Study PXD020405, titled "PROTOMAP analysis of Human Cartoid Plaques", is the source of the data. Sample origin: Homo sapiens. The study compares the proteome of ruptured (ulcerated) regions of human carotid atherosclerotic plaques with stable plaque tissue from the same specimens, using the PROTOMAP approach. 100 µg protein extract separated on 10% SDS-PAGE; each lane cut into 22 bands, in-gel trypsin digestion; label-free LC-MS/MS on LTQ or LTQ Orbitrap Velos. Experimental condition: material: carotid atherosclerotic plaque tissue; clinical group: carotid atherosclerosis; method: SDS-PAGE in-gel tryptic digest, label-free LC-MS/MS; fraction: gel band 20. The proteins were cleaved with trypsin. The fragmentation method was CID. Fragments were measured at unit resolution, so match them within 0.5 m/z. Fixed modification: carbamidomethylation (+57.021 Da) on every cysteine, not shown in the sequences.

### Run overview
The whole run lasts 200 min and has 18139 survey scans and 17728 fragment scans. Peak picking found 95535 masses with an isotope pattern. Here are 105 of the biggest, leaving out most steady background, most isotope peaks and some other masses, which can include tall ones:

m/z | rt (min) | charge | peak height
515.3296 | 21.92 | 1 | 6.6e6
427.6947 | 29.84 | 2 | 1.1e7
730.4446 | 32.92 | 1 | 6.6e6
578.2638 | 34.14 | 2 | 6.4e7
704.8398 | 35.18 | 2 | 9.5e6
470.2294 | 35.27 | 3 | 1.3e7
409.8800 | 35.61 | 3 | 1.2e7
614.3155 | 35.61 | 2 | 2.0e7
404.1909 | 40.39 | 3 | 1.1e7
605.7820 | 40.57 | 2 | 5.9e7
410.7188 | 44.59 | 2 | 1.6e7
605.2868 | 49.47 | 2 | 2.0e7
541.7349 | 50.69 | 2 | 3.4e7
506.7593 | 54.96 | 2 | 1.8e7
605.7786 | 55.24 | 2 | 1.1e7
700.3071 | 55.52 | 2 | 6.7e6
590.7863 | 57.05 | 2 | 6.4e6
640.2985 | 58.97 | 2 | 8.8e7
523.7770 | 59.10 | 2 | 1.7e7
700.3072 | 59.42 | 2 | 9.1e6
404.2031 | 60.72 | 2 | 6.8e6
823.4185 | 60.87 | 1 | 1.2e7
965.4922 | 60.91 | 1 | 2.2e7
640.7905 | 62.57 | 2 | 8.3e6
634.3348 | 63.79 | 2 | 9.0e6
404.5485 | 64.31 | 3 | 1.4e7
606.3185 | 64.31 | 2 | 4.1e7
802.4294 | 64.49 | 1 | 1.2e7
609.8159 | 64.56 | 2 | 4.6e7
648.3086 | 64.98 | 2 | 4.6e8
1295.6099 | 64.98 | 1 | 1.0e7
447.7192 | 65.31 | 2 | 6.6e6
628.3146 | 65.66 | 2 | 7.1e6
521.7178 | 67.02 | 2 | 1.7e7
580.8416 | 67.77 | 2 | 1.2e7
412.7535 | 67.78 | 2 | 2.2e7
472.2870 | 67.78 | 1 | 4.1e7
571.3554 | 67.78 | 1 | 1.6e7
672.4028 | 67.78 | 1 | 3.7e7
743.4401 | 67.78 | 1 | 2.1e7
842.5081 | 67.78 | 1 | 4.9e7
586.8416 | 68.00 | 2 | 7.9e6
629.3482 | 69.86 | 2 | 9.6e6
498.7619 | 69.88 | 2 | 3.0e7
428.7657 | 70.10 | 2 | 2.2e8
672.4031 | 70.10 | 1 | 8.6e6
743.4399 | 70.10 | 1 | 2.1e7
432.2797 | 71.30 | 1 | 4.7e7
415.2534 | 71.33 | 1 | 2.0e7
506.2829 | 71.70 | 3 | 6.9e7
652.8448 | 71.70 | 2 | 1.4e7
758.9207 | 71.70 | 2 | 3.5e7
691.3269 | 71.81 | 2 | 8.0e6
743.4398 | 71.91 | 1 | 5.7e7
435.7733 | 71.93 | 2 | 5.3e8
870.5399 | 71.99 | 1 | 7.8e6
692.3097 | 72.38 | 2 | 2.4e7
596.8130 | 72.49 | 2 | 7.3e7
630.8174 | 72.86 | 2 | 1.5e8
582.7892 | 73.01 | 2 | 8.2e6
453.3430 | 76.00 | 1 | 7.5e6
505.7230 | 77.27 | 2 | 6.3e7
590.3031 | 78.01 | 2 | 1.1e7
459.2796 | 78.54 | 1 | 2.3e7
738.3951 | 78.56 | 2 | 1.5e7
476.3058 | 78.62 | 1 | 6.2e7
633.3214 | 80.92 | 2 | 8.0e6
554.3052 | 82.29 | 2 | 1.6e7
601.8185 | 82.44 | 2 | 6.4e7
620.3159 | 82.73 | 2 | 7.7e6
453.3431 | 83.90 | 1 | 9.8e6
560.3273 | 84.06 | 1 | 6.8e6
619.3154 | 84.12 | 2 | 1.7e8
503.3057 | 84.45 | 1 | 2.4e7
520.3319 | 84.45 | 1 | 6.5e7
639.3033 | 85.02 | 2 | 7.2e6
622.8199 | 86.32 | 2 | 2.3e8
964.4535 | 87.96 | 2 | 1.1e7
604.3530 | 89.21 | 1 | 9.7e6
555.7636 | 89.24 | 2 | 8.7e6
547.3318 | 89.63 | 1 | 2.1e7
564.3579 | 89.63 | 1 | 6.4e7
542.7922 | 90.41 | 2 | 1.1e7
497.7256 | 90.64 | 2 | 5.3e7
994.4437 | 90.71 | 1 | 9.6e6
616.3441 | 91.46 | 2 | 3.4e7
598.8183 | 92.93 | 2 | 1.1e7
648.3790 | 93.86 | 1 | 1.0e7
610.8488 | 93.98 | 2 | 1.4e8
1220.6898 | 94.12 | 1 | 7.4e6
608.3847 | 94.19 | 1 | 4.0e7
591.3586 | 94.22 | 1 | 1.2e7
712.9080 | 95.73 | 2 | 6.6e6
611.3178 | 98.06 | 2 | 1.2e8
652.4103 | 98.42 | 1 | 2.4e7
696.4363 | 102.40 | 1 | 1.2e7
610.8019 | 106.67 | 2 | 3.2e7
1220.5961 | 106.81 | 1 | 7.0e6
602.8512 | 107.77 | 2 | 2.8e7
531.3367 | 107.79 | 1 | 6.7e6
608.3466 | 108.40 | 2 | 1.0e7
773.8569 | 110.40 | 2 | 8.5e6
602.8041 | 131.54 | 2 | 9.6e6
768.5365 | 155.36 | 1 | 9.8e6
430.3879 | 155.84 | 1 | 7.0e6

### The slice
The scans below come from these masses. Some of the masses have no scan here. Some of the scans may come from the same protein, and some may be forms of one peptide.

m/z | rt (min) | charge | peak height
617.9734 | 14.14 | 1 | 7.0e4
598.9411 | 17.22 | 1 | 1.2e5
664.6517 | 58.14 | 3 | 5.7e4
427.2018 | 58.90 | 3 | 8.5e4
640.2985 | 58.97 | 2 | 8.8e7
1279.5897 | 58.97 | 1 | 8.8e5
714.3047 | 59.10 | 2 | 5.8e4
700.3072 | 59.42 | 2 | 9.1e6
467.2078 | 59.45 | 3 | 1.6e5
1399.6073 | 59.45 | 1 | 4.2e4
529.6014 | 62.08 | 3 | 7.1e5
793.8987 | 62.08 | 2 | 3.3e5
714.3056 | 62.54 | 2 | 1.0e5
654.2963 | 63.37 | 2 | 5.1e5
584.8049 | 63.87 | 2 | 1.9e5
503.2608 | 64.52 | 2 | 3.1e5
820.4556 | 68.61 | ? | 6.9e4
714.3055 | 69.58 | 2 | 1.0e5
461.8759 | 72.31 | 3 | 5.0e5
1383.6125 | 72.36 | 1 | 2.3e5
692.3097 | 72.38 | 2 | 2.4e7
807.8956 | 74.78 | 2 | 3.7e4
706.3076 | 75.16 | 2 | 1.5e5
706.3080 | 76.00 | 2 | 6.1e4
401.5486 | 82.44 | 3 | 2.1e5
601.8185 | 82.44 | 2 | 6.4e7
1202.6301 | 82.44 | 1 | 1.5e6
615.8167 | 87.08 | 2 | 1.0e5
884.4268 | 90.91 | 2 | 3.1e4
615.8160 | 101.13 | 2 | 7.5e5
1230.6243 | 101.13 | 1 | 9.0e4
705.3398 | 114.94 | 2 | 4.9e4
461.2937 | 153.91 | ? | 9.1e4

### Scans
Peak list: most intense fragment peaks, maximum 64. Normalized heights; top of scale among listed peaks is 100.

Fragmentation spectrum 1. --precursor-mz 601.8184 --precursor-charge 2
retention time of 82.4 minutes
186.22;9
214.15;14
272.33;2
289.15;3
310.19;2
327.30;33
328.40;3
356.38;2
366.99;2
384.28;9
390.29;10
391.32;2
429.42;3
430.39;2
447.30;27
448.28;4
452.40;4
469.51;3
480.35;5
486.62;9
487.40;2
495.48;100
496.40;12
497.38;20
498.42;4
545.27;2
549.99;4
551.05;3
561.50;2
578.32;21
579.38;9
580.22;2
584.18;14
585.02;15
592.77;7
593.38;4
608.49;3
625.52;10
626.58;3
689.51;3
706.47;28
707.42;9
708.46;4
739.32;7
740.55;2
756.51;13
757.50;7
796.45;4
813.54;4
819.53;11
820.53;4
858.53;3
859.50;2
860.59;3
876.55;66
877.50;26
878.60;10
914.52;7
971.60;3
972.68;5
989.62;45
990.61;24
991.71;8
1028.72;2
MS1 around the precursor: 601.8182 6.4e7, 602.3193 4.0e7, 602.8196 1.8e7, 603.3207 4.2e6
Interpreted peaks: 289.15 [y2 +NR], 390.29 [y3 +T], 447.30 [y4 +G], 578.32 [y5 +M], 706.47 [y6 +Q], 819.53 [y7 +L], 876.55 [y8 +G], 989.62 [y9 +I], 495.48 [y9++], 214.15 [b2 +NV], 327.30 [b3 +I], 384.28 [b4 +G], 497.38 [b5 +L], 625.52 [b6 +Q], 756.51 [b7 +M], 813.54 [b8 +G], 914.52 [b9 +T], 1028.72 [b10 +N], 858.53 [y8-H2O], 971.60 [y9-H2O], 972.68 [y9-NH3], 310.19 [b3-NH3], 480.35 [b5-NH3], 608.49 [b6-NH3], 796.45 [b8-NH3], 186.22 [a2], 391.32 [y3 13C], 448.28 [y4 13C], 498.42 [b5 13C], 579.38 [y5 13C], 626.58 [b6 13C], 707.42 [y6 13C], 757.50 [b7 13C], 820.53 [y7 13C], 877.50 [y8 13C], 990.61 [y9 13C]
Top candidate: NVIGLQMGTNR, very high

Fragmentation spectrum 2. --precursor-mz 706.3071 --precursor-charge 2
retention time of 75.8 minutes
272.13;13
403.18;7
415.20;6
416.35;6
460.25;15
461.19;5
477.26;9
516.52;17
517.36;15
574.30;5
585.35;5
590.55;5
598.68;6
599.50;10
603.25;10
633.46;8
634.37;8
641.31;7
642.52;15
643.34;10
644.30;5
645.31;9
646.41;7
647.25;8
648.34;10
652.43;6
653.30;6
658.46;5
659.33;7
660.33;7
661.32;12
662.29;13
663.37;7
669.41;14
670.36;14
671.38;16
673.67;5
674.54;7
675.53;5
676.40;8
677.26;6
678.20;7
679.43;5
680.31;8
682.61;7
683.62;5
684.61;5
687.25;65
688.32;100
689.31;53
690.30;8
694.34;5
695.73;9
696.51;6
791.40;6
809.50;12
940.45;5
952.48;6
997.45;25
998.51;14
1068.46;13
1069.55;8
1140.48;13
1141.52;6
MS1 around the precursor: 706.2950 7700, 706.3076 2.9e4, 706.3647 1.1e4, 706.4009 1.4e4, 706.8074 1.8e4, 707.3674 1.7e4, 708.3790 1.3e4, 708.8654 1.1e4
Interpreted peaks: 272.13 [y2 +PR], 403.18 [y3 +M], 460.25 [y4 +G], 680.31 [y6 +GY], 809.50 [y7 +T[Formyl]], 940.45 [y8 +M], 997.45 [y9 +G], 1068.46 [y10 +A], 642.52 [y12++ +SQ], 415.20 [b5], 603.25 [b7 +GM], 952.48 [b10 +T[Formyl]GY], 1140.48 [b12 +GM], 662.29 [y6-H2O], 791.40 [y7-H2O], 633.46 [y12-H2O++], 585.35 [b7-H2O], 461.19 [y4 13C], 998.51 [y9 13C], 1069.55 [y10 13C], 1141.52 [b12 13C]
Top candidate: GASQAGMT[Formyl]GYGMPR, high

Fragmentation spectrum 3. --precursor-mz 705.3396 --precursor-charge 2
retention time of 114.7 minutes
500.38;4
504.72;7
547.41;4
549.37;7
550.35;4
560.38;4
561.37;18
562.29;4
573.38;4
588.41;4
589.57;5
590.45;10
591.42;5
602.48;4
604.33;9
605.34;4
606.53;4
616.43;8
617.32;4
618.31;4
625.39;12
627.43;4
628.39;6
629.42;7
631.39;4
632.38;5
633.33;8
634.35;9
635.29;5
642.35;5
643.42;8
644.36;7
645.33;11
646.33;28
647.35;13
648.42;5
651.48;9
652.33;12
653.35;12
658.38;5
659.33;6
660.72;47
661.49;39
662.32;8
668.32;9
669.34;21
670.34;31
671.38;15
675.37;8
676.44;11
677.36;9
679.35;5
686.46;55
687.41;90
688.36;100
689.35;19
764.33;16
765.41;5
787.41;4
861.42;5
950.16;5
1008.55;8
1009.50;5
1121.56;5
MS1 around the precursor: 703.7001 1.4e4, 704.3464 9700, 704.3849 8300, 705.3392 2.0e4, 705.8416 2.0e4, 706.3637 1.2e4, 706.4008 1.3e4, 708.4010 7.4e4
Interpreted peaks: 549.37 [y5], 764.33 [y7 +SQ], 646.33 [b5], 861.42 [b7 +SQ], 1008.55 [b8 +F], 1121.56 [b9 +L], 628.39 [b5-H2O], 618.31 [a5], 647.35 [b5 13C], 765.41 [y7 13C], 1009.50 [b8 13C]
Top candidate: QM[Oxidation]EQISQFLQAA, moderate

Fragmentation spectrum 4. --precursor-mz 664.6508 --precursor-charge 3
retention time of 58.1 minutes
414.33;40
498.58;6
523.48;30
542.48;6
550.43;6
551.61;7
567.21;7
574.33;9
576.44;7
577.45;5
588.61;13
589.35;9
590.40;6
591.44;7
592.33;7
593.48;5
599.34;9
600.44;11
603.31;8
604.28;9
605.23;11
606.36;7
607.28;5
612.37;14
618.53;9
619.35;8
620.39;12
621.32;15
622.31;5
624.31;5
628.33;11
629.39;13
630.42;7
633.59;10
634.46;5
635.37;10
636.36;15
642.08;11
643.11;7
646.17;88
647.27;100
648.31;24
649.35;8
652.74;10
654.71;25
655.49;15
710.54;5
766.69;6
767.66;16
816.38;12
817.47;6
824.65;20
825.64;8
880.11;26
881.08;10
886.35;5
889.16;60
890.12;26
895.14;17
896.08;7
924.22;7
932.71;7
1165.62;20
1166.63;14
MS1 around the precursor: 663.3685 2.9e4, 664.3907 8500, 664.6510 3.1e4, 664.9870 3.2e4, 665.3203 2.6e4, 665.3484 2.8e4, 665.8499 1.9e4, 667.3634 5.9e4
Interpreted peaks: 574.33 [y5], 816.38 [y7 +NQ], 1165.62 [y10 +FSD], 767.66 [y13++ +PRN[Deamidated]], 824.65 [y14++ +N], 889.16 [y15++ +E], 414.33 [b7++], 646.17 [b11++], 895.14 [b15++], 817.47 [y7 13C], 1166.63 [y10 13C]
Top candidate: SKENPRN[Deamidated]FSDNQLQEGK, low; else SKENPRNFSDN[Deamidated]QLQEGK, very low; else SKEN[Deamidated]PRNFSDNQLQEGK, very low

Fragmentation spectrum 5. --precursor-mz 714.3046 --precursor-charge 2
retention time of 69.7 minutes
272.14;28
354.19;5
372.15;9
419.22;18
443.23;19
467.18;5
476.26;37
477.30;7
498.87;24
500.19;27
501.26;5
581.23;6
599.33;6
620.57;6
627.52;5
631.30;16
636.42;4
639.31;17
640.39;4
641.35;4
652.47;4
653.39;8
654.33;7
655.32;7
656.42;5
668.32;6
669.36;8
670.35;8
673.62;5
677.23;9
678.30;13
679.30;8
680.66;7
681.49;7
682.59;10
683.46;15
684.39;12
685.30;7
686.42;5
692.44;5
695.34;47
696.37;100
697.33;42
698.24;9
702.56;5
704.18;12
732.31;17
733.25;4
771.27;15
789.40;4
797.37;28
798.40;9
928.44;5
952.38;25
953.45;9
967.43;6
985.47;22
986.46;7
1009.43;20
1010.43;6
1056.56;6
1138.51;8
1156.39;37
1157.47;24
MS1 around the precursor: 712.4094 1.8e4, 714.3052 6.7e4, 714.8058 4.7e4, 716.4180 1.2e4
Relative to scan 2, this peptide measures about 16.00 Da heavier. The peaks in common include that scan's b10 and y2. Shifted by that mass: that scan's b12 to 1156.39, y3 to 419.22, y4 to 476.26, y6 to 696.37.
Interpreted peaks: 272.14 [y2 +PR], 419.22 [y3 +M[Oxidation]], 476.26 [y4 +G], 639.31 [y5 +Y], 696.37 [y6 +G], 797.37 [y7 +T], 928.44 [y8 +M], 985.47 [y9 +G], 1056.56 [y10 +A], 636.42 [y12++ +SQ], 372.15 [b4], 443.23 [b5 +A], 500.19 [b6 +G], 631.30 [b7 +M], 732.31 [b8 +T], 789.40 [b9 +G], 952.38 [b10 +Y], 1009.43 [b11 +G], 1156.39 [b12 +M[Oxidation]], 678.30 [y6-H2O], 967.43 [y9-H2O], 354.19 [b4-H2O], 771.27 [b9-H2O], 1138.51 [b12-H2O], 477.30 [y4 13C], 501.26 [b6 13C], 640.39 [y5 13C], 697.33 [y6 13C], 733.25 [b8 13C], 798.40 [y7 13C], 953.45 [b10 13C], 986.46 [y9 13C], 1010.43 [b11 13C], 1157.47 [b12 13C]
Top candidate: [Formyl]-GASQAGMTGYGM[Oxidation]PR, high

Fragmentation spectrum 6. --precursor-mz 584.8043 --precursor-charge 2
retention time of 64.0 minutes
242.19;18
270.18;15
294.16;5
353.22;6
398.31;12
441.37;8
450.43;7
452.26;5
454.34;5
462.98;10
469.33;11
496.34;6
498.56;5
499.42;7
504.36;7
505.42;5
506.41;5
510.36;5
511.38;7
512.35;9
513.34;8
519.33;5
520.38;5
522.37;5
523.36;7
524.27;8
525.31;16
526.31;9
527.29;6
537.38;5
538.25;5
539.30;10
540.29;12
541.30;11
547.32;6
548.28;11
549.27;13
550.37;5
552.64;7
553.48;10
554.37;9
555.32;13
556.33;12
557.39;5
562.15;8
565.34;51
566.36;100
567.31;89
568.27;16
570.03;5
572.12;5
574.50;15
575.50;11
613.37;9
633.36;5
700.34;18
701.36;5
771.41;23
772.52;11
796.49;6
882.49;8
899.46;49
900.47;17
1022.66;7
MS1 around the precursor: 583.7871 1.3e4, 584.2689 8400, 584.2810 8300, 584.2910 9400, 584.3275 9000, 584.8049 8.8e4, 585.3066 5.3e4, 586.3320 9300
Interpreted peaks: 294.16 [y2 +FK], 512.35 [y4 +M[Oxidation]A], 613.37 [y5 +T], 700.34 [y6 +S], 771.41 [y7 +A], 899.46 [y8 +Q], 450.43 [y8++], 270.18 [b2 +K[Formyl]I], 398.31 [b3 +Q], 469.33 [b4 +A], 1022.66 [b9], 452.26 [b4-NH3], 538.25 [b5-H2O], 539.30 [b5-NH3], 242.19 [a2], 441.37 [a4 or y8-H2O++], 701.36 [y6 13C], 772.52 [y7 13C], 900.47 [y8 13C]
Top candidate: K[Formyl]IQASTM[Oxidation]AFK, moderate; else [Formyl]-KIQASTM[Oxidation]AFK, very low

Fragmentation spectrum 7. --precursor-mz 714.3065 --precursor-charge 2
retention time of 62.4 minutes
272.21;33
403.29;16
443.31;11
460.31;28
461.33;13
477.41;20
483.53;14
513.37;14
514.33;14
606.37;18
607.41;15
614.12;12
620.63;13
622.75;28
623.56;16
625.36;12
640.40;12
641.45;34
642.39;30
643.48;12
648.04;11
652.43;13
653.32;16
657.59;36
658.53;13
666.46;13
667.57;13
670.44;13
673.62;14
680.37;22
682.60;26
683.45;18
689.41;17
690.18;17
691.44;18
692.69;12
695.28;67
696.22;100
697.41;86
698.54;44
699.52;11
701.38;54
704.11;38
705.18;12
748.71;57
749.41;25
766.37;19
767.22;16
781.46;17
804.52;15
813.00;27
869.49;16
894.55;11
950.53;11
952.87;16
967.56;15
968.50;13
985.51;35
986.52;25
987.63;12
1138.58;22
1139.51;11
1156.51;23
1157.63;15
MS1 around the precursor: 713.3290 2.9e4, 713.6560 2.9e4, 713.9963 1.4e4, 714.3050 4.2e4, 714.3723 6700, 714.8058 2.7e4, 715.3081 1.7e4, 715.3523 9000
The same precursor as scan 5, but 7 min earlier. A modification may sit on another residue here, which would move the fragments between the two sites. Shared peaks include that scan's b12, y2 and y9.
Interpreted peaks: 272.21 [y2 +PR], 403.29 [y3 +M], 460.31 [y4 +G], 680.37 [y6 +GY], 781.46 [y7 +T], 985.51 [y9 +GM[Oxidation]], 1156.51 [b12], 606.37 [y5-NH3], 1138.58 [b12-H2O], 443.31 [b5 or y4-NH3], 986.52 [y9 13C], 1157.63 [b12 13C]
Top candidate: [Formyl]-GASQAGM[Oxidation]TGYGMPR, moderate; else GAS[Formyl]QAGM[Oxidation]TGYGMPR, very low

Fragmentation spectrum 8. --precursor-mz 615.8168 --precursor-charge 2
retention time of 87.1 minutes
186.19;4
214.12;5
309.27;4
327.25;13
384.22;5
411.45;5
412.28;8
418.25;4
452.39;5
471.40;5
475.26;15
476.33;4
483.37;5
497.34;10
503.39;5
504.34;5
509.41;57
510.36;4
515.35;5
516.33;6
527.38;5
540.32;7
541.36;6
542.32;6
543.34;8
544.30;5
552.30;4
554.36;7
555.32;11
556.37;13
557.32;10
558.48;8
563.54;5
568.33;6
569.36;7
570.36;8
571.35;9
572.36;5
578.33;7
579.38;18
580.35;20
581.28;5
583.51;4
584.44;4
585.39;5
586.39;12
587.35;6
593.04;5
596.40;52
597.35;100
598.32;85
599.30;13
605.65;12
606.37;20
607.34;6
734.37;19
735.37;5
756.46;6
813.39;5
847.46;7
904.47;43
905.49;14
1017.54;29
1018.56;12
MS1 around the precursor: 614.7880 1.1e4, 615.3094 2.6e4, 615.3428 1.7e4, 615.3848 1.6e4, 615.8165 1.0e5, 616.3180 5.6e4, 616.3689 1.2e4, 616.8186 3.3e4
Against scan 1, this peptide measures about 28.00 Da heavier. Shared peaks include scan 1's b2, b3, b4, b5, b7 and b8. Moved by the same mass: scan 1's y3 to 418.25, y4 to 475.26, y5 to 606.37, y6 to 734.37, y7 to 847.46.
Interpreted peaks: 418.25 [y3 +T[Formyl]NR], 475.26 [y4 +G], 606.37 [y5 +M], 734.37 [y6 +Q], 847.46 [y7 +L], 904.47 [y8 +G], 1017.54 [y9 +I], 509.41 [y9++], 214.12 [b2 +NV], 327.25 [b3 +I], 384.22 [b4 +G], 497.34 [b5 +L], 756.46 [b7 +QM], 813.39 [b8 +G], 309.27 [b3-H2O], 186.19 [a2], 476.33 [y4 13C], 735.37 [y6 13C], 905.49 [y8 13C], 1018.56 [y9 13C]
Top candidate: NVIGLQMGT[Formyl]NR, high

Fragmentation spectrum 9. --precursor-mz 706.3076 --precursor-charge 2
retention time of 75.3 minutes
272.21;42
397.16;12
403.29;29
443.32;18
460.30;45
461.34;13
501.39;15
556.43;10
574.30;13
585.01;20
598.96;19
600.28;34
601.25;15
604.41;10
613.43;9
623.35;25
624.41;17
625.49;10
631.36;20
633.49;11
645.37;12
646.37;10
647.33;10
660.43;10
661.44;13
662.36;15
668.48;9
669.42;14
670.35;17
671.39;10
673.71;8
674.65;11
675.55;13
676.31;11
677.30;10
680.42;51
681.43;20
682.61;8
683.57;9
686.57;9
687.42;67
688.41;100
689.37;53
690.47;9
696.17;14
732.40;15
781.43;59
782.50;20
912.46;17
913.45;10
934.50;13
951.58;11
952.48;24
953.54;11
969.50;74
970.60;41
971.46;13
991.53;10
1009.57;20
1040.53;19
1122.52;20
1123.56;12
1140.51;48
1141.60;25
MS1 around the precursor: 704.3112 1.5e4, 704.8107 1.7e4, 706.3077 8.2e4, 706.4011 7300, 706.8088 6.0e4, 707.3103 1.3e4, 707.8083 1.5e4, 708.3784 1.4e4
The same precursor as scan 2. A modification may sit on another residue here, which would move the fragments between the two sites. Recurring here: that scan's b10, b12, y2, y3, y4 and y6.
Interpreted peaks: 272.21 [y2 +PR], 403.29 [y3 +M], 460.30 [y4 +G], 623.35 [y5 +Y], 680.42 [y6 +G], 781.43 [y7 +T], 912.46 [y8 +M], 969.50 [y9 +G], 1040.53 [y10 +A], 585.01 [y11++ +Q], 631.36 [b7], 732.40 [b8 +T], 952.48 [b10 +GY], 1009.57 [b11 +G], 1140.51 [b12 +M], 662.36 [y6-H2O], 934.50 [b10-H2O], 991.53 [b11-H2O], 1122.52 [b12-H2O], 443.32 [b5 or y4-NH3], 461.34 [y4 13C], 681.43 [y6 13C], 782.50 [y7 13C], 913.45 [y8 13C], 953.54 [b10 13C], 970.60 [y9 13C], 1123.56 [b12-H2O 13C], 1141.60 [b12 13C]
Top candidate: [Formyl]-GASQAGMTGYGMPR, moderate; else GAS[Formyl]QAGMTGYGMPR, very low

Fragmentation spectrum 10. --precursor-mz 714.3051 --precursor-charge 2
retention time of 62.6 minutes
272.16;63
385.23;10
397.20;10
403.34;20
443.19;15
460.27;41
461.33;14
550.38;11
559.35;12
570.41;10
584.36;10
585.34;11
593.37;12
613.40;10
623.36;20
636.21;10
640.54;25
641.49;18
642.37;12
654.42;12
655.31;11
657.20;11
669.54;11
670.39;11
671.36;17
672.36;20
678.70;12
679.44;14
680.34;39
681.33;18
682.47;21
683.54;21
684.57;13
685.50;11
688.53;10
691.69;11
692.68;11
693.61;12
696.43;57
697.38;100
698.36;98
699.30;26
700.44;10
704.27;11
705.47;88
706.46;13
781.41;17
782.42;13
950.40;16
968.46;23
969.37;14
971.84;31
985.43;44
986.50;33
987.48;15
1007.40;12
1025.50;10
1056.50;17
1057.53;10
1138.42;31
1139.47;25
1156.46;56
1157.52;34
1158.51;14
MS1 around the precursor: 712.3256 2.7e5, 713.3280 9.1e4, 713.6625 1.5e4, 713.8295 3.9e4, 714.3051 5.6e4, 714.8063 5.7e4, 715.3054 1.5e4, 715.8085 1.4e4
The same precursor as scan 5, but 7 min earlier. A modification may sit on another residue here, which would move the fragments between the two sites. The peaks in common include scan 5's b5, b12, y2, y9 and y10.
Interpreted peaks: 272.16 [y2 +PR], 403.34 [y3 +M], 460.27 [y4 +G], 623.36 [y5 +Y], 680.34 [y6 +G], 781.41 [y7 +T], 985.43 [y9 +GM[Oxidation]], 1056.50 [y10 +A], 443.19 [b5], 1025.50 [b11], 1156.46 [b12 +M], 385.23 [y3-H2O], 950.40 [b10-H2O], 1007.40 [b11-H2O], 1138.42 [b12-H2O], 968.46 [b10 or y9-NH3], 705.47 [precursor-H2O++], 461.33 [y4 13C], 681.33 [y6 13C], 986.50 [y9 13C], 1057.53 [y10 13C], 1157.52 [b12 13C]
Top candidate: [Formyl]-GASQAGM[Oxidation]TGYGMPR, high

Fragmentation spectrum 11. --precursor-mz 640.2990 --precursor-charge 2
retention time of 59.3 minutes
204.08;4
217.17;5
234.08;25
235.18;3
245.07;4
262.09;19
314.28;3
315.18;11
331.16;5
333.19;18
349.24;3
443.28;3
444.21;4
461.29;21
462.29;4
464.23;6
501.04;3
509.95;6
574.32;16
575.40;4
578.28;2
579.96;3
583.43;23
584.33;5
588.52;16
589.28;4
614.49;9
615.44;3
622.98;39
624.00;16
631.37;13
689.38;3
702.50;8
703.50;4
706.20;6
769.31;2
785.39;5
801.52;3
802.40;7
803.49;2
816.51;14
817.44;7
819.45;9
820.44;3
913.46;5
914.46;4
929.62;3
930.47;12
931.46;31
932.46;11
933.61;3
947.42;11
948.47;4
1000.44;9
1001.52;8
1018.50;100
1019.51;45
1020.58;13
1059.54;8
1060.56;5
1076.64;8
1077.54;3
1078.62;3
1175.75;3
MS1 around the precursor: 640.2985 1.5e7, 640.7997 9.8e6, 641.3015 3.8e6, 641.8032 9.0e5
Interpreted peaks: 204.08 [y2 +GK], 333.19 [y3 +E], 461.29 [y4 +Q], 574.32 [y5 +L], 702.50 [y6 +Q], 816.51 [y7 +N], 931.46 [y8 +D], 1018.50 [y9 +S], 509.95 [y9++], 583.43 [y10++ +F], 262.09 [b2 +NF], 349.24 [b3 +S], 464.23 [b4 +D], 578.28 [b5 +N], 706.20 [b6 +Q], 819.45 [b7 +L], 947.42 [b8 +Q], 315.18 [y3-H2O], 443.28 [y4-H2O], 444.21 [y4-NH3], 913.46 [y8-H2O], 1000.44 [y9-H2O], 245.07 [b2-NH3], 331.16 [b3-H2O], 801.52 [b7-H2O], 802.40 [b7-NH3], 930.47 [b8-NH3], 1059.54 [b9-NH3], 234.08 [a2], 631.37 [precursor-H2O++], 462.29 [y4 13C], 575.40 [y5 13C], 703.50 [y6 13C], 803.49 [b7-NH3 13C], 817.44 [y7 13C], 820.44 [b7 13C], 932.46 [y8 13C], 948.47 [b8 13C], 1019.51 [y9 13C], 1060.56 [b9-NH3 13C]
Top candidate: NFSDNQLQEGK, very high

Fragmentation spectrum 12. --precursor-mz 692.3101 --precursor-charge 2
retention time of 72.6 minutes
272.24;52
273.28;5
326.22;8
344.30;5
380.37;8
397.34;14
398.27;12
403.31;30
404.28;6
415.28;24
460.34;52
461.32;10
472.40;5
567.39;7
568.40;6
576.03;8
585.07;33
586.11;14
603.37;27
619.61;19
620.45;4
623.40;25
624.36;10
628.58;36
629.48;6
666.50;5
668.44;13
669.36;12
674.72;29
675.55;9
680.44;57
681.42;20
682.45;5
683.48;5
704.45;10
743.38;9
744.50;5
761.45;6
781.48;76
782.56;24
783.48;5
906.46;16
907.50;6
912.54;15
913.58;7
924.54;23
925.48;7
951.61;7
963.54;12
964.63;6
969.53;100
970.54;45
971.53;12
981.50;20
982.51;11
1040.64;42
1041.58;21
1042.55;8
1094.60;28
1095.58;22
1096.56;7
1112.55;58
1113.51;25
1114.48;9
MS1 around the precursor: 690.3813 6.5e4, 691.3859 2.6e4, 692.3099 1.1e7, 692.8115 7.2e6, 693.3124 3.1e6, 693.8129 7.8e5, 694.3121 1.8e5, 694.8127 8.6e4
Against scan 2, the neutral mass is about 27.99 Da lighter. Shared peaks include scan 2's b5, b7, y2, y3, y4 and y6. Shifted by that mass: scan 2's b10 to 924.54, b12 to 1112.55, y7 to 781.48, y8 to 912.54, y9 to 969.53.
Interpreted peaks: 272.24 [y2 +PR], 403.31 [y3 +M], 460.34 [y4 +G], 623.40 [y5 +Y], 680.44 [y6 +G], 781.48 [y7 +T], 912.54 [y8 +M], 969.53 [y9 +G], 1040.64 [y10 +A], 585.07 [y11++ +Q], 628.58 [y12++ +S], 344.30 [b4], 415.28 [b5 +A], 472.40 [b6 +G], 603.37 [b7 +M], 704.45 [b8 +T], 761.45 [b9 +G], 924.54 [b10 +Y], 981.50 [b11 +G], 1112.55 [b12 +M], 951.61 [y9-H2O], 326.22 [b4-H2O], 397.34 [b5-H2O], 743.38 [b9-H2O], 906.46 [b10-H2O], 963.54 [b11-H2O], 1094.60 [b12-H2O], 683.48 [precursor-H2O++], 404.28 [y3 13C], 461.32 [y4 13C], 624.36 [y5 13C], 681.42 [y6 13C], 782.56 [y7 13C], 913.58 [y8 13C], 925.48 [b10 13C], 964.63 [b11-H2O 13C], 970.54 [y9 13C], 982.51 [b11 13C], 1041.58 [y10 13C], 1095.58 [b12-H2O 13C], 1113.51 [b12 13C]
Top candidate: GASQAGMTGYGMPR, very high

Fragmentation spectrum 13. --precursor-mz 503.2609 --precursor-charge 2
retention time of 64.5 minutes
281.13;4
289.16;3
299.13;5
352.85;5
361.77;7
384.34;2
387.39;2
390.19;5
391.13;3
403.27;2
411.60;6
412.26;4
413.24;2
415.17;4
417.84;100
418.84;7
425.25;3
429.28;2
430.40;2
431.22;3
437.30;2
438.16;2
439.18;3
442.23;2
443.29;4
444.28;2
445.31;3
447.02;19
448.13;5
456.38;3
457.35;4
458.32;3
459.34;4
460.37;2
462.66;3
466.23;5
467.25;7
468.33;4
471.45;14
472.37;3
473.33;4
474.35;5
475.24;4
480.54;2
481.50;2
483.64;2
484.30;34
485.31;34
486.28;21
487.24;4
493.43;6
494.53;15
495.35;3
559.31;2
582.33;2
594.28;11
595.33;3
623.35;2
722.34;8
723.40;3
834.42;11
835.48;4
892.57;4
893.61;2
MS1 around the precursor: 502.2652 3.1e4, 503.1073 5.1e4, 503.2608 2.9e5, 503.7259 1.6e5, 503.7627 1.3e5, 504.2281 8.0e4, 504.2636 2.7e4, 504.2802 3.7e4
Relative to scan 1, this peptide measures about 197.12 Da lighter. The peaks in common include that scan's y2 and y3. Moved by the same mass: scan 1's b7 to 559.31 (b5 here).
Interpreted peaks: 289.16 [y2 +NR], 390.19 [y3 +T], 594.28 [y5 +M[Oxidation]G], 722.34 [y6 +Q], 447.02 [y8++ +GL], 412.26 [b4], 559.31 [b5 +M[Oxidation]], 429.28 [y4-H2O], 494.53 [precursor-H2O++], 595.33 [y5 13C], 723.40 [y6 13C]
Top candidate: IGLQM[Oxidation]GTNR, very high

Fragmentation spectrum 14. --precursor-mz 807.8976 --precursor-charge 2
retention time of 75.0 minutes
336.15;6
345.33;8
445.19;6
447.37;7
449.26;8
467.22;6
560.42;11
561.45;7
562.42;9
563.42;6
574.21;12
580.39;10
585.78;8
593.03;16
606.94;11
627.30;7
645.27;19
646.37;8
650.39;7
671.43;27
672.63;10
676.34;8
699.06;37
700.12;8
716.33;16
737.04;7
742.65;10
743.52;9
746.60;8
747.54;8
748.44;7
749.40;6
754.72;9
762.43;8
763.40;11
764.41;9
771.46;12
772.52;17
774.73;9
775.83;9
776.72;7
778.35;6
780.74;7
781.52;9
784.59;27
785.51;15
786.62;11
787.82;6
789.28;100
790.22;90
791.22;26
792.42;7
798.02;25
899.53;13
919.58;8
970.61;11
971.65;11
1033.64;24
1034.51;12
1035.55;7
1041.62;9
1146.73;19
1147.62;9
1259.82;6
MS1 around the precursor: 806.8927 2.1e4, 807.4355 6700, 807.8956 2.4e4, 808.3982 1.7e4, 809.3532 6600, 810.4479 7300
Interpreted peaks: 345.33 [y3 +PTK], 671.43 [y6 +PTK], 784.59 [y7 +L], 899.53 [y8 +D], 970.61 [y9 +A], 1041.62 [y10 +A], 585.78 [y11++ +E], 650.39 [y12++ +E], 445.19 [b4], 574.21 [b5 +E], 645.27 [b6 +A], 716.33 [b7 +A], 627.30 [b6-H2O], 646.37 [b6 13C], 785.51 [y7 13C]
Top candidate: [Formyl]-SAEEEAADLPTKPTK, very low; else S[Formyl]AEEEAADLPTKPTK, very low

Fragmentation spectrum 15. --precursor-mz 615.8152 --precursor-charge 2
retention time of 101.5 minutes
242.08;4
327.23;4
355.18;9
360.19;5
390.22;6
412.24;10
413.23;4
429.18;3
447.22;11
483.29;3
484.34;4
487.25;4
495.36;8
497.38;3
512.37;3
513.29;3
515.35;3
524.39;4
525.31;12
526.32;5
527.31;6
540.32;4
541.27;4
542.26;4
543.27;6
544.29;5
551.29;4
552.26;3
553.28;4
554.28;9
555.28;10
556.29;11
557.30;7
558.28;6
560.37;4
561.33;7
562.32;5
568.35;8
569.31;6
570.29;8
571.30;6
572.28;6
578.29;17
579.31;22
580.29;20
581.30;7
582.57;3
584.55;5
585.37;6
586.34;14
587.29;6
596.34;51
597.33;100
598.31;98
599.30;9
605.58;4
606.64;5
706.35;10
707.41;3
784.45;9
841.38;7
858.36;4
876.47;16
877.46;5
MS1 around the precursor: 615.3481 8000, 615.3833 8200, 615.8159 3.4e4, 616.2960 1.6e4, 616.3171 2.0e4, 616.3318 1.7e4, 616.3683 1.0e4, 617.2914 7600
Against scan 1, the neutral mass is about 27.99 Da heavier. Recurring here: that scan's y3, y4, y5, y6, y8 and y9++. Shifted by that mass: scan 1's b2 to 242.08, b3 to 355.18, b4 to 412.24, b5 to 525.31, b7 to 784.45.
Interpreted peaks: 390.22 [y3 +TNR], 447.22 [y4 +G], 578.29 [y5 +M], 706.35 [y6 +Q], 876.47 [y8 +GL], 495.36 [y9++ +I], 242.08 [b2 +[Formyl]-NV], 355.18 [b3 +I], 412.24 [b4 +G], 525.31 [b5 +L], 784.45 [b7 +QM], 841.38 [b8 +G], 560.37 [y5-H2O], 858.36 [y8-H2O], 327.23 [a3], 526.32 [b5 13C], 707.41 [y6 13C], 877.46 [y8 13C]
Top candidate: [Formyl]-NVIGLQMGTNR, high

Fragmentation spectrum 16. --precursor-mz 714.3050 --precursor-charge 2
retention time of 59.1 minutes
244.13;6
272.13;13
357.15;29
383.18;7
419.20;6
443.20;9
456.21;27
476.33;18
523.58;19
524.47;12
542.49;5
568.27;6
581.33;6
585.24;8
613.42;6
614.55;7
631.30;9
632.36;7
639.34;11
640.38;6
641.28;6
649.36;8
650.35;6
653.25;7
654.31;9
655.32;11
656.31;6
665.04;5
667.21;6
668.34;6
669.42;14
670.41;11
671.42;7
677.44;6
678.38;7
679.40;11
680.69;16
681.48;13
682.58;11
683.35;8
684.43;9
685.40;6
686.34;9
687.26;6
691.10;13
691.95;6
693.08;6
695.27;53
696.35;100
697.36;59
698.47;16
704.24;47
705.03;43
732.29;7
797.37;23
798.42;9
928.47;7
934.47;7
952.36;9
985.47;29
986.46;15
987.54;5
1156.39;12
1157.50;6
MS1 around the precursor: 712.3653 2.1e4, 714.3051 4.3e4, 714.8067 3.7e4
Interpreted peaks: 272.13 [y2 +PR], 419.20 [y3 +M[Oxidation]], 476.33 [y4 +G], 639.34 [y5 +Y], 696.35 [y6 +G], 797.37 [y7 +T], 928.47 [y8 +M], 985.47 [y9 +G], 244.13 [b3 +[Formyl]-GAS], 443.20 [b5 +QA], 631.30 [b7 +GM], 732.29 [b8 +T], 952.36 [b10 +GY], 1156.39 [b12 +GM[Oxidation]], 678.38 [y6-H2O], 679.40 [y6-NH3], 613.42 [b7-H2O], 934.47 [b10-H2O], 640.38 [y5 13C], 697.36 [y6 13C], 798.42 [y7 13C], 986.46 [y9 13C], 1157.50 [b12 13C]
Top candidate: [Formyl]-GASQAGMTGYGM[Oxidation]PR, low; else GAS[Formyl]QAGMTGYGM[Oxidation]PR, very low

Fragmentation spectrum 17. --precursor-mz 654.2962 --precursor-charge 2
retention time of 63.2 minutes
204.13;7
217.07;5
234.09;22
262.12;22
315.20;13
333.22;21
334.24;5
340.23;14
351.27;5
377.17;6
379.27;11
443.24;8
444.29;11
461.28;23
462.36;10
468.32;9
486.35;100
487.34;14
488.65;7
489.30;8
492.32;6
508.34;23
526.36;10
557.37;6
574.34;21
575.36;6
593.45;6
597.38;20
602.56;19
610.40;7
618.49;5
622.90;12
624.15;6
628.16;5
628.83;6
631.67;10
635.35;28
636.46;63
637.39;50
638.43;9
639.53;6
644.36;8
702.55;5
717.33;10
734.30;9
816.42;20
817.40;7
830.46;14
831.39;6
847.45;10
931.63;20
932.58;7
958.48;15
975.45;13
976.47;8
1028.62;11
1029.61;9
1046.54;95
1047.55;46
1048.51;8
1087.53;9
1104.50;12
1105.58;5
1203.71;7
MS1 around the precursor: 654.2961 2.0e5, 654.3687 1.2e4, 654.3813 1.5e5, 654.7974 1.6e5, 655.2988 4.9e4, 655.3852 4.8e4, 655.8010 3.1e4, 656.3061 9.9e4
Compared with scan 11, the neutral mass is about 27.99 Da heavier. The peaks in common include that scan's b2, y2, y3, y4, y5, y6, y7 and y8. Moved by the same mass: scan 11's b3 to 377.17, b4 to 492.32, b6 to 734.30, b7 to 847.45, b8 to 975.45.
Interpreted peaks: 204.13 [y2 +GK], 333.22 [y3 +E], 461.28 [y4 +Q], 574.34 [y5 +L], 702.55 [y6 +Q], 816.42 [y7 +N], 931.63 [y8 +D], 1046.54 [y9 +S[Formyl]], 597.38 [y10++ +F], 262.12 [b2 +NF], 377.17 [b3 +S[Formyl]], 492.32 [b4 +D], 734.30 [b6 +NQ], 847.45 [b7 +L], 975.45 [b8 +Q], 1104.50 [b9 +E], 315.20 [y3-H2O], 443.24 [y4-H2O], 444.29 [y4-NH3], 557.37 [y5-NH3], 717.33 [b6-NH3], 830.46 [b7-NH3], 958.48 [b8-NH3], 1087.53 [b9-NH3], 234.09 [a2], 462.36 [y4 13C], 575.36 [y5 13C], 817.40 [y7 13C], 831.39 [b7-NH3 13C], 932.58 [y8 13C], 976.47 [b8 13C], 1047.55 [y9 13C], 1105.58 [b9 13C]
Top candidate: NFS[Formyl]DNQLQEGK, high

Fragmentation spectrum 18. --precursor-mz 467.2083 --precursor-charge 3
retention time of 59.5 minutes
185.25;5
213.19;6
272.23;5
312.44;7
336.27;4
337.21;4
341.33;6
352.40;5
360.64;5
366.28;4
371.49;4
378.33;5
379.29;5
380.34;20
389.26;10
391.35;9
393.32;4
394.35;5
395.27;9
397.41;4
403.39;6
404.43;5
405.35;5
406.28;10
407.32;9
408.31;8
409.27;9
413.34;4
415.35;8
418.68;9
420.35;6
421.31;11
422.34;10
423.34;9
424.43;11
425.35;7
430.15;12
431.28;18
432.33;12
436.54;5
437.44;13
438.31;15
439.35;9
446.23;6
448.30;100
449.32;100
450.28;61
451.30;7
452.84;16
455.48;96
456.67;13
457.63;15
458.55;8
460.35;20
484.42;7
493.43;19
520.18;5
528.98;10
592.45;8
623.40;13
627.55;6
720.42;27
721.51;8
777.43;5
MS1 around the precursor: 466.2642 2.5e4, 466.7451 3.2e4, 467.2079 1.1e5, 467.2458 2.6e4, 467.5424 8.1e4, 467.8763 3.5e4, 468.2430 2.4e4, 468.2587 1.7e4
Relative to scan 12, the neutral mass is about 16.00 Da heavier. The peaks in common include that scan's b5, y2, y3, y4 and y5. Shifted by that mass: scan 12's b8 to 720.42, b9 to 777.43.
Interpreted peaks: 272.23 [y2 +PR], 403.39 [y3 +M], 460.35 [y4 +G], 623.40 [y5 +Y], 391.35 [y7++ +TG], 493.43 [y9++ +GM[Oxidation]], 528.98 [y10++ +A], 415.35 [b5], 720.42 [b8 +GM[Oxidation]T], 777.43 [b9 +G], 389.26 [b9++], 380.34 [b9-H2O++], 721.51 [b8 13C]
Top candidate: GASQAGM[Oxidation]TGYGMPR, very high

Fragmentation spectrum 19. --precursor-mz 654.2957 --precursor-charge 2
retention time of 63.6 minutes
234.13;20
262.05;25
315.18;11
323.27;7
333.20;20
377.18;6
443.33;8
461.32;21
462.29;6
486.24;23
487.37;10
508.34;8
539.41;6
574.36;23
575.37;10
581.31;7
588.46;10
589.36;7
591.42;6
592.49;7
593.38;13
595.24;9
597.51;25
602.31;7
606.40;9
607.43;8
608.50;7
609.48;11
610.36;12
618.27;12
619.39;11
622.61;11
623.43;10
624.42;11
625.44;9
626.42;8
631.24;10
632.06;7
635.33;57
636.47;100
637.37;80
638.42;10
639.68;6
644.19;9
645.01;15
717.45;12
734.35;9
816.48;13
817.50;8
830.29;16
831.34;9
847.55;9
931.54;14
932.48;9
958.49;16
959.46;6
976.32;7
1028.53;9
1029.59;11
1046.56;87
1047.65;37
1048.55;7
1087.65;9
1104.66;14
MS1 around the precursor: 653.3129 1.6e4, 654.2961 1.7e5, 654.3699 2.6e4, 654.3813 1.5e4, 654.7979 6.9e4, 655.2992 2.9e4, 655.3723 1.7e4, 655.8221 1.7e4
The same precursor as scan 17 and at about the same time. Shared peaks include scan 17's b9, y3, y4, y5, y7, y8, y9 and y10++.
Interpreted peaks: 333.20 [y3 +EGK], 461.32 [y4 +Q], 574.36 [y5 +L], 816.48 [y7 +NQ], 931.54 [y8 +D], 1046.56 [y9 +S[Formyl]], 597.51 [y10++ +F], 262.05 [b2 +NF], 377.18 [b3 +S[Formyl]], 606.40 [b5 +DN], 734.35 [b6 +Q], 847.55 [b7 +L], 1104.66 [b9 +QE], 443.33 [y4-H2O], 1028.53 [y9-H2O], 958.49 [b8-NH3], 234.13 [a2], 462.29 [y4 13C], 575.37 [y5 13C], 817.50 [y7 13C], 932.48 [y8 13C], 959.46 [b8-NH3 13C], 1047.65 [y9 13C]
Top candidate: NFS[Formyl]DNQLQEGK, high

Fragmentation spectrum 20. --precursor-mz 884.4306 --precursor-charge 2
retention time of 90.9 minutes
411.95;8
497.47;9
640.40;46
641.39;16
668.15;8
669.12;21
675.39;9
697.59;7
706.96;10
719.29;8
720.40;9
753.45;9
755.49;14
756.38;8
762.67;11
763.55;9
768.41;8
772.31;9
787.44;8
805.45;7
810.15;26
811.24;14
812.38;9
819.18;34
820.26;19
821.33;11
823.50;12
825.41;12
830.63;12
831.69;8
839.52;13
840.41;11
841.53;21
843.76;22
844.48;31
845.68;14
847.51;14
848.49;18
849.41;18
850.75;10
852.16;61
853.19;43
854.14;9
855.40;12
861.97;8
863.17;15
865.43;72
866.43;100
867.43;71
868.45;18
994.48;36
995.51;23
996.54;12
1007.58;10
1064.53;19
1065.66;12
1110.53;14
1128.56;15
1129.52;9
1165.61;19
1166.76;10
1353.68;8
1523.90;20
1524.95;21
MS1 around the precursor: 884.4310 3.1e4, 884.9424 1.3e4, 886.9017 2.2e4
Relative to scan 12, this peptide measures about 384.24 Da heavier. Shifted by that mass: that scan's y3 to 787.44 (y6 here), y4 to 844.48 (y7 here), y5 to 1007.58 (y8 here), y6 to 1064.53 (y9 here), y7 to 1165.61 (y10 here).
Interpreted peaks: 640.40 [y5], 787.44 [y6 +M[Oxidation]], 844.48 [y7 +G], 1007.58 [y8 +Y], 1064.53 [y9 +G], 1165.61 [y10 +T], 1353.68 [y12 +GM], 1128.56 [b12], 819.18 [b16++], 1110.53 [b12-H2O], 641.39 [y5 13C], 845.68 [y7 13C], 1065.66 [y9 13C], 1129.52 [b12 13C], 1166.76 [y10 13C]
Top candidate: GASQAGMTGYGM[Oxidation]PR[Methyl]QIL, high

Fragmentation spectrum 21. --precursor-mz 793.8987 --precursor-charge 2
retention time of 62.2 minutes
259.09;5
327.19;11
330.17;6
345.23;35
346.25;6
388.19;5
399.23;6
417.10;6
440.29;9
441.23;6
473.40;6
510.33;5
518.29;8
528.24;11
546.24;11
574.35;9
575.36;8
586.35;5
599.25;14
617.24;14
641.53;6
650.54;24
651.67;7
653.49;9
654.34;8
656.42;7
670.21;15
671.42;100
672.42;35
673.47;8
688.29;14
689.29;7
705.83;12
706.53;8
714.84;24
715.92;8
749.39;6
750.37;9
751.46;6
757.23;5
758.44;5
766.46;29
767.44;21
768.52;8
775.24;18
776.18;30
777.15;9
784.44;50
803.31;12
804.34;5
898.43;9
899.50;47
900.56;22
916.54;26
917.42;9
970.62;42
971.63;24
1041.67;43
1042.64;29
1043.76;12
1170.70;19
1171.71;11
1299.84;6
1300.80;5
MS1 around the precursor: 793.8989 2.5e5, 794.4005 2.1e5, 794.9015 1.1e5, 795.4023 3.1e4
Interpreted peaks: 345.23 [y3 +PTK], 473.40 [y4 +K], 574.35 [y5 +T], 671.42 [y6 +P], 784.44 [y7 +L], 899.50 [y8 +D], 970.62 [y9 +A], 1041.67 [y10 +A], 1170.70 [y11 +E], 650.54 [y12++ +E], 714.84 [y13++ +E], 750.37 [y14++ +A], 417.10 [b4], 546.24 [b5 +E], 617.24 [b6 +A], 688.29 [b7 +A], 803.31 [b8 +D], 916.54 [b9 +L], 327.19 [y3-H2O], 653.49 [y6-H2O], 766.46 [y7-H2O], 641.53 [y12-H2O++], 705.83 [y13-H2O++], 399.23 [b4-H2O], 528.24 [b5-H2O], 599.25 [b6-H2O], 898.43 [b9-H2O], 518.29 [a5], 672.42 [y6 13C], 689.29 [b7 13C], 804.34 [b8 13C], 900.56 [y8 13C], 917.42 [b9 13C], 971.63 [y9 13C], 1042.64 [y10 13C], 1171.71 [y11 13C]
Top candidate: SAEEEAADLPTKPTK, very high

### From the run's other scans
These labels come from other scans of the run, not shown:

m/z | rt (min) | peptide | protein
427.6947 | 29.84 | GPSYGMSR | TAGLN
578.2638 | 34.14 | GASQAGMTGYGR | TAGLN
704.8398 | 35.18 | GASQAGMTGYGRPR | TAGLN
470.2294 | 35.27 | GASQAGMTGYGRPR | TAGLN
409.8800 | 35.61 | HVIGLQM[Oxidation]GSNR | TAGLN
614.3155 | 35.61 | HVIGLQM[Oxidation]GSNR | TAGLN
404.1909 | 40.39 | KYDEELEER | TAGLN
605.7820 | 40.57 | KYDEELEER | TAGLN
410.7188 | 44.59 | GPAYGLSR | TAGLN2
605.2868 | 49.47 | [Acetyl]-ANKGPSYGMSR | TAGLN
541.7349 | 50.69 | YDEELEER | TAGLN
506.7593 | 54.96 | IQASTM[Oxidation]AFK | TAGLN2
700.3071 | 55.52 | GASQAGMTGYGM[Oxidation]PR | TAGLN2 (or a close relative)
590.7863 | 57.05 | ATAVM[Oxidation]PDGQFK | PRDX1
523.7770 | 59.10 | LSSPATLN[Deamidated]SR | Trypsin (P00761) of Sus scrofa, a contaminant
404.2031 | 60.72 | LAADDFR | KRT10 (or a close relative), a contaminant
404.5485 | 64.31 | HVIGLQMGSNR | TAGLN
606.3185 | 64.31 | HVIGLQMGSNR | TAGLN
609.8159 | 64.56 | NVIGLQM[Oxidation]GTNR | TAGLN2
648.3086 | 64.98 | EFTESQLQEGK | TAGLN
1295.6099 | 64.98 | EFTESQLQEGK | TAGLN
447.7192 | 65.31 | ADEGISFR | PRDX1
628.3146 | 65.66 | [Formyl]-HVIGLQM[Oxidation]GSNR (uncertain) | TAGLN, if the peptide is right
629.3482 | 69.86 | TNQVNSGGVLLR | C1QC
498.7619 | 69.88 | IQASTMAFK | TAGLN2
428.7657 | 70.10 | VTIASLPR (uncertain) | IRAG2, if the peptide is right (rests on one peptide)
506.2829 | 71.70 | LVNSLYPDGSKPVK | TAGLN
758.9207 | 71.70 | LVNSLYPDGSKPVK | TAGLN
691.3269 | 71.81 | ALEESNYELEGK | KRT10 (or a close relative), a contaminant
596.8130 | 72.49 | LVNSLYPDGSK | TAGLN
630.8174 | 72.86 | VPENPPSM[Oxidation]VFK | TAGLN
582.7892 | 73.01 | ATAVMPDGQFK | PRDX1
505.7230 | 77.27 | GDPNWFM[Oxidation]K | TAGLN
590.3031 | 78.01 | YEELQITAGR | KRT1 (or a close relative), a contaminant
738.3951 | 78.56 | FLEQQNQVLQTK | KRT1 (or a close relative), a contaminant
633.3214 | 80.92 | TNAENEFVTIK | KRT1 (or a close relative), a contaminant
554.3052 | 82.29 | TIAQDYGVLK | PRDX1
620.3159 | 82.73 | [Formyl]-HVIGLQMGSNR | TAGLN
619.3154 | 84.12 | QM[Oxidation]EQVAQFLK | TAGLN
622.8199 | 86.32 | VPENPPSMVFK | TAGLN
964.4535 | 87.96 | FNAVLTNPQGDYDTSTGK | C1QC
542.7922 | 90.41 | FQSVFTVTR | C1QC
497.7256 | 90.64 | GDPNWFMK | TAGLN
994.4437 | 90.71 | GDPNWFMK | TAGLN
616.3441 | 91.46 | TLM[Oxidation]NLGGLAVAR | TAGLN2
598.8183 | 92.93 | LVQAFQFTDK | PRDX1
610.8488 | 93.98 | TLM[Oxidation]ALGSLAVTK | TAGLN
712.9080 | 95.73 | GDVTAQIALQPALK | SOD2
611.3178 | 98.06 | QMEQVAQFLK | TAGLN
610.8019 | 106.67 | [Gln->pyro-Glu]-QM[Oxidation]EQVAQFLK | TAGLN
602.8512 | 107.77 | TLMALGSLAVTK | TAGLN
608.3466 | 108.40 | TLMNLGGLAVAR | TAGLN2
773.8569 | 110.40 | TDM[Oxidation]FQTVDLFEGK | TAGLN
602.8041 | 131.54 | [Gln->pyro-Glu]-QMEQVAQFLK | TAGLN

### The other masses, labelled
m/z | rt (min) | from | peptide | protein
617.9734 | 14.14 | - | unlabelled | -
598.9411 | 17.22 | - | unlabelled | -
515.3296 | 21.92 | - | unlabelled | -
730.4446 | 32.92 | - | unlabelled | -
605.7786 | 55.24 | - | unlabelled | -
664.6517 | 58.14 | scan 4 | SKENPRN[Deamidated]FSDNQLQEGK (site uncertain) | TAGLN2
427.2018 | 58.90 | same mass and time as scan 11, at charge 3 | NFSDNQLQEGK | TAGLN2
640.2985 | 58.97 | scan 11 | NFSDNQLQEGK | TAGLN2
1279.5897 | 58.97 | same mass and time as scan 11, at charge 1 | NFSDNQLQEGK | TAGLN2
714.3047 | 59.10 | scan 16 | [Formyl]-GASQAGMTGYGM[Oxidation]PR (site uncertain) | TAGLN2 (or a close relative)
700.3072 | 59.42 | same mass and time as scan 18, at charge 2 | GASQAGM[Oxidation]TGYGMPR | TAGLN2 (or a close relative)
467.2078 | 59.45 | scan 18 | GASQAGM[Oxidation]TGYGMPR | TAGLN2 (or a close relative)
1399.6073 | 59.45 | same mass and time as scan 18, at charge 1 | GASQAGM[Oxidation]TGYGMPR | TAGLN2 (or a close relative)
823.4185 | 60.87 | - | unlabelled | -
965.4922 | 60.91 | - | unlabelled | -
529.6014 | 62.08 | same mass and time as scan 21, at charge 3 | SAEEEAADLPTKPTK | PCNP
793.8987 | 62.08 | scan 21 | SAEEEAADLPTKPTK | PCNP
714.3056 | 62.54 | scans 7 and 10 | [Formyl]-GASQAGM[Oxidation]TGYGMPR | TAGLN2 (or a close relative)
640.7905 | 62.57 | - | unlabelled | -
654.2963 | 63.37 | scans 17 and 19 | NFS[Formyl]DNQLQEGK | TAGLN2
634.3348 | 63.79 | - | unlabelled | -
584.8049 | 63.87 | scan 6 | K[Formyl]IQASTM[Oxidation]AFK (site uncertain) | TAGLN2
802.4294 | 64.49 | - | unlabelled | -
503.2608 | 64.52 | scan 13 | IGLQM[Oxidation]GTNR | TAGLN2
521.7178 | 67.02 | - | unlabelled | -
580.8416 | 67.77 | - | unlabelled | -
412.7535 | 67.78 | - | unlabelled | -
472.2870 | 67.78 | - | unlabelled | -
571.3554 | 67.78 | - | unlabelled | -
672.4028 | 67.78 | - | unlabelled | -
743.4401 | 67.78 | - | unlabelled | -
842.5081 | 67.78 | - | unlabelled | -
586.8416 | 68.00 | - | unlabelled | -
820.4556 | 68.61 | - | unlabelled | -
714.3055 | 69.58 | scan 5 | [Formyl]-GASQAGMTGYGM[Oxidation]PR | TAGLN2 (or a close relative)
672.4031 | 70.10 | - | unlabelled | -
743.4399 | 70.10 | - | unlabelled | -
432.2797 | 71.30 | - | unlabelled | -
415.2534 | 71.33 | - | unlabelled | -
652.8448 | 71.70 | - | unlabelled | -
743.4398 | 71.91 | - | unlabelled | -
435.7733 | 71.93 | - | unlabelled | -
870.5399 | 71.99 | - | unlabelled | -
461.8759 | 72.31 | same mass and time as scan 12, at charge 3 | GASQAGMTGYGMPR | TAGLN2 (or a close relative)
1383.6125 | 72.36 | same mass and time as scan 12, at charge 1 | GASQAGMTGYGMPR | TAGLN2 (or a close relative)
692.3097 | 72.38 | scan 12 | GASQAGMTGYGMPR | TAGLN2 (or a close relative)
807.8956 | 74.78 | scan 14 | [Formyl]-SAEEEAADLPTKPTK (only a guess) | PCNP, if the peptide is right
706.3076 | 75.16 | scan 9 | [Formyl]-GASQAGMTGYGMPR (site uncertain) | TAGLN2 (or a close relative)
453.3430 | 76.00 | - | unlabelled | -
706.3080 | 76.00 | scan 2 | GASQAGMT[Formyl]GYGMPR | TAGLN2 (or a close relative)
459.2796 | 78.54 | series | likely an ethoxylated polymer, one of a series 44.026 Da apart in neutral mass | -
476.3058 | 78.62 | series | likely an ethoxylated polymer, one of a series 44.026 Da apart in neutral mass | -
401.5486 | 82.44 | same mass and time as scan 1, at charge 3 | NVIGLQMGTNR | TAGLN2
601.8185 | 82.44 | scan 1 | NVIGLQMGTNR | TAGLN2
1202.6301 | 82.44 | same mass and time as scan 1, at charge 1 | NVIGLQMGTNR | TAGLN2
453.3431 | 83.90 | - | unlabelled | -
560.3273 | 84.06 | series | likely an ethoxylated polymer, one of a series 44.026 Da apart in neutral mass | -
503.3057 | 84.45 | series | likely an ethoxylated polymer, one of a series 44.026 Da apart in neutral mass | -
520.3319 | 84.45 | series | likely an ethoxylated polymer, one of a series 44.026 Da apart in neutral mass | -
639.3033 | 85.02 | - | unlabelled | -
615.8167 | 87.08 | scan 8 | NVIGLQMGT[Formyl]NR | TAGLN2
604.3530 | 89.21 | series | likely an ethoxylated polymer, one of a series 44.026 Da apart in neutral mass | -
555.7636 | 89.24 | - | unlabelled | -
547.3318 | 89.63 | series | likely an ethoxylated polymer, one of a series 44.026 Da apart in neutral mass | -
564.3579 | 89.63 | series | likely an ethoxylated polymer, one of a series 44.026 Da apart in neutral mass | -
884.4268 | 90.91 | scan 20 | GASQAGMTGYGM[Oxidation]PR[Methyl]QIL | TAGLN2
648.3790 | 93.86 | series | likely an ethoxylated polymer, one of a series 44.026 Da apart in neutral mass | -
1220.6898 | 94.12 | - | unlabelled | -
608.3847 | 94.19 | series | likely an ethoxylated polymer, one of a series 44.026 Da apart in neutral mass | -
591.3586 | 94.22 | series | likely an ethoxylated polymer, one of a series 44.026 Da apart in neutral mass | -
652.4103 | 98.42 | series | likely an ethoxylated polymer, one of a series 44.026 Da apart in neutral mass | -
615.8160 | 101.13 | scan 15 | [Formyl]-NVIGLQMGTNR | TAGLN2
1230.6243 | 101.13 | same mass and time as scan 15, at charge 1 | [Formyl]-NVIGLQMGTNR | TAGLN2
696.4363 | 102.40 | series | likely an ethoxylated polymer, one of a series 44.026 Da apart in neutral mass | -
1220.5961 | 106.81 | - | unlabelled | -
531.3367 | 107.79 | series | likely an ethoxylated polymer, one of a series 44.026 Da apart in neutral mass | -
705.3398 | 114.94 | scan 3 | QM[Oxidation]EQISQFLQAA (uncertain) | TAGLN2, if the peptide is right
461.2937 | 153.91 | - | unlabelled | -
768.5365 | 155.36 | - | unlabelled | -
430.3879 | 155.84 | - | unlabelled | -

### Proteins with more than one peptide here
- Scans 1, 2, 4, 5, 6, 7, 8, 9, 10, 11, 12, 13, 15, 16, 17, 18, 19 and 20: 7 peptides of Transgelin-2 (TAGLN2, P37802). These scans cover residues 79-88 and 155-199 of its 199 residues. 1 of the peptides could also come from a close relative. Scan 3 may belong here too.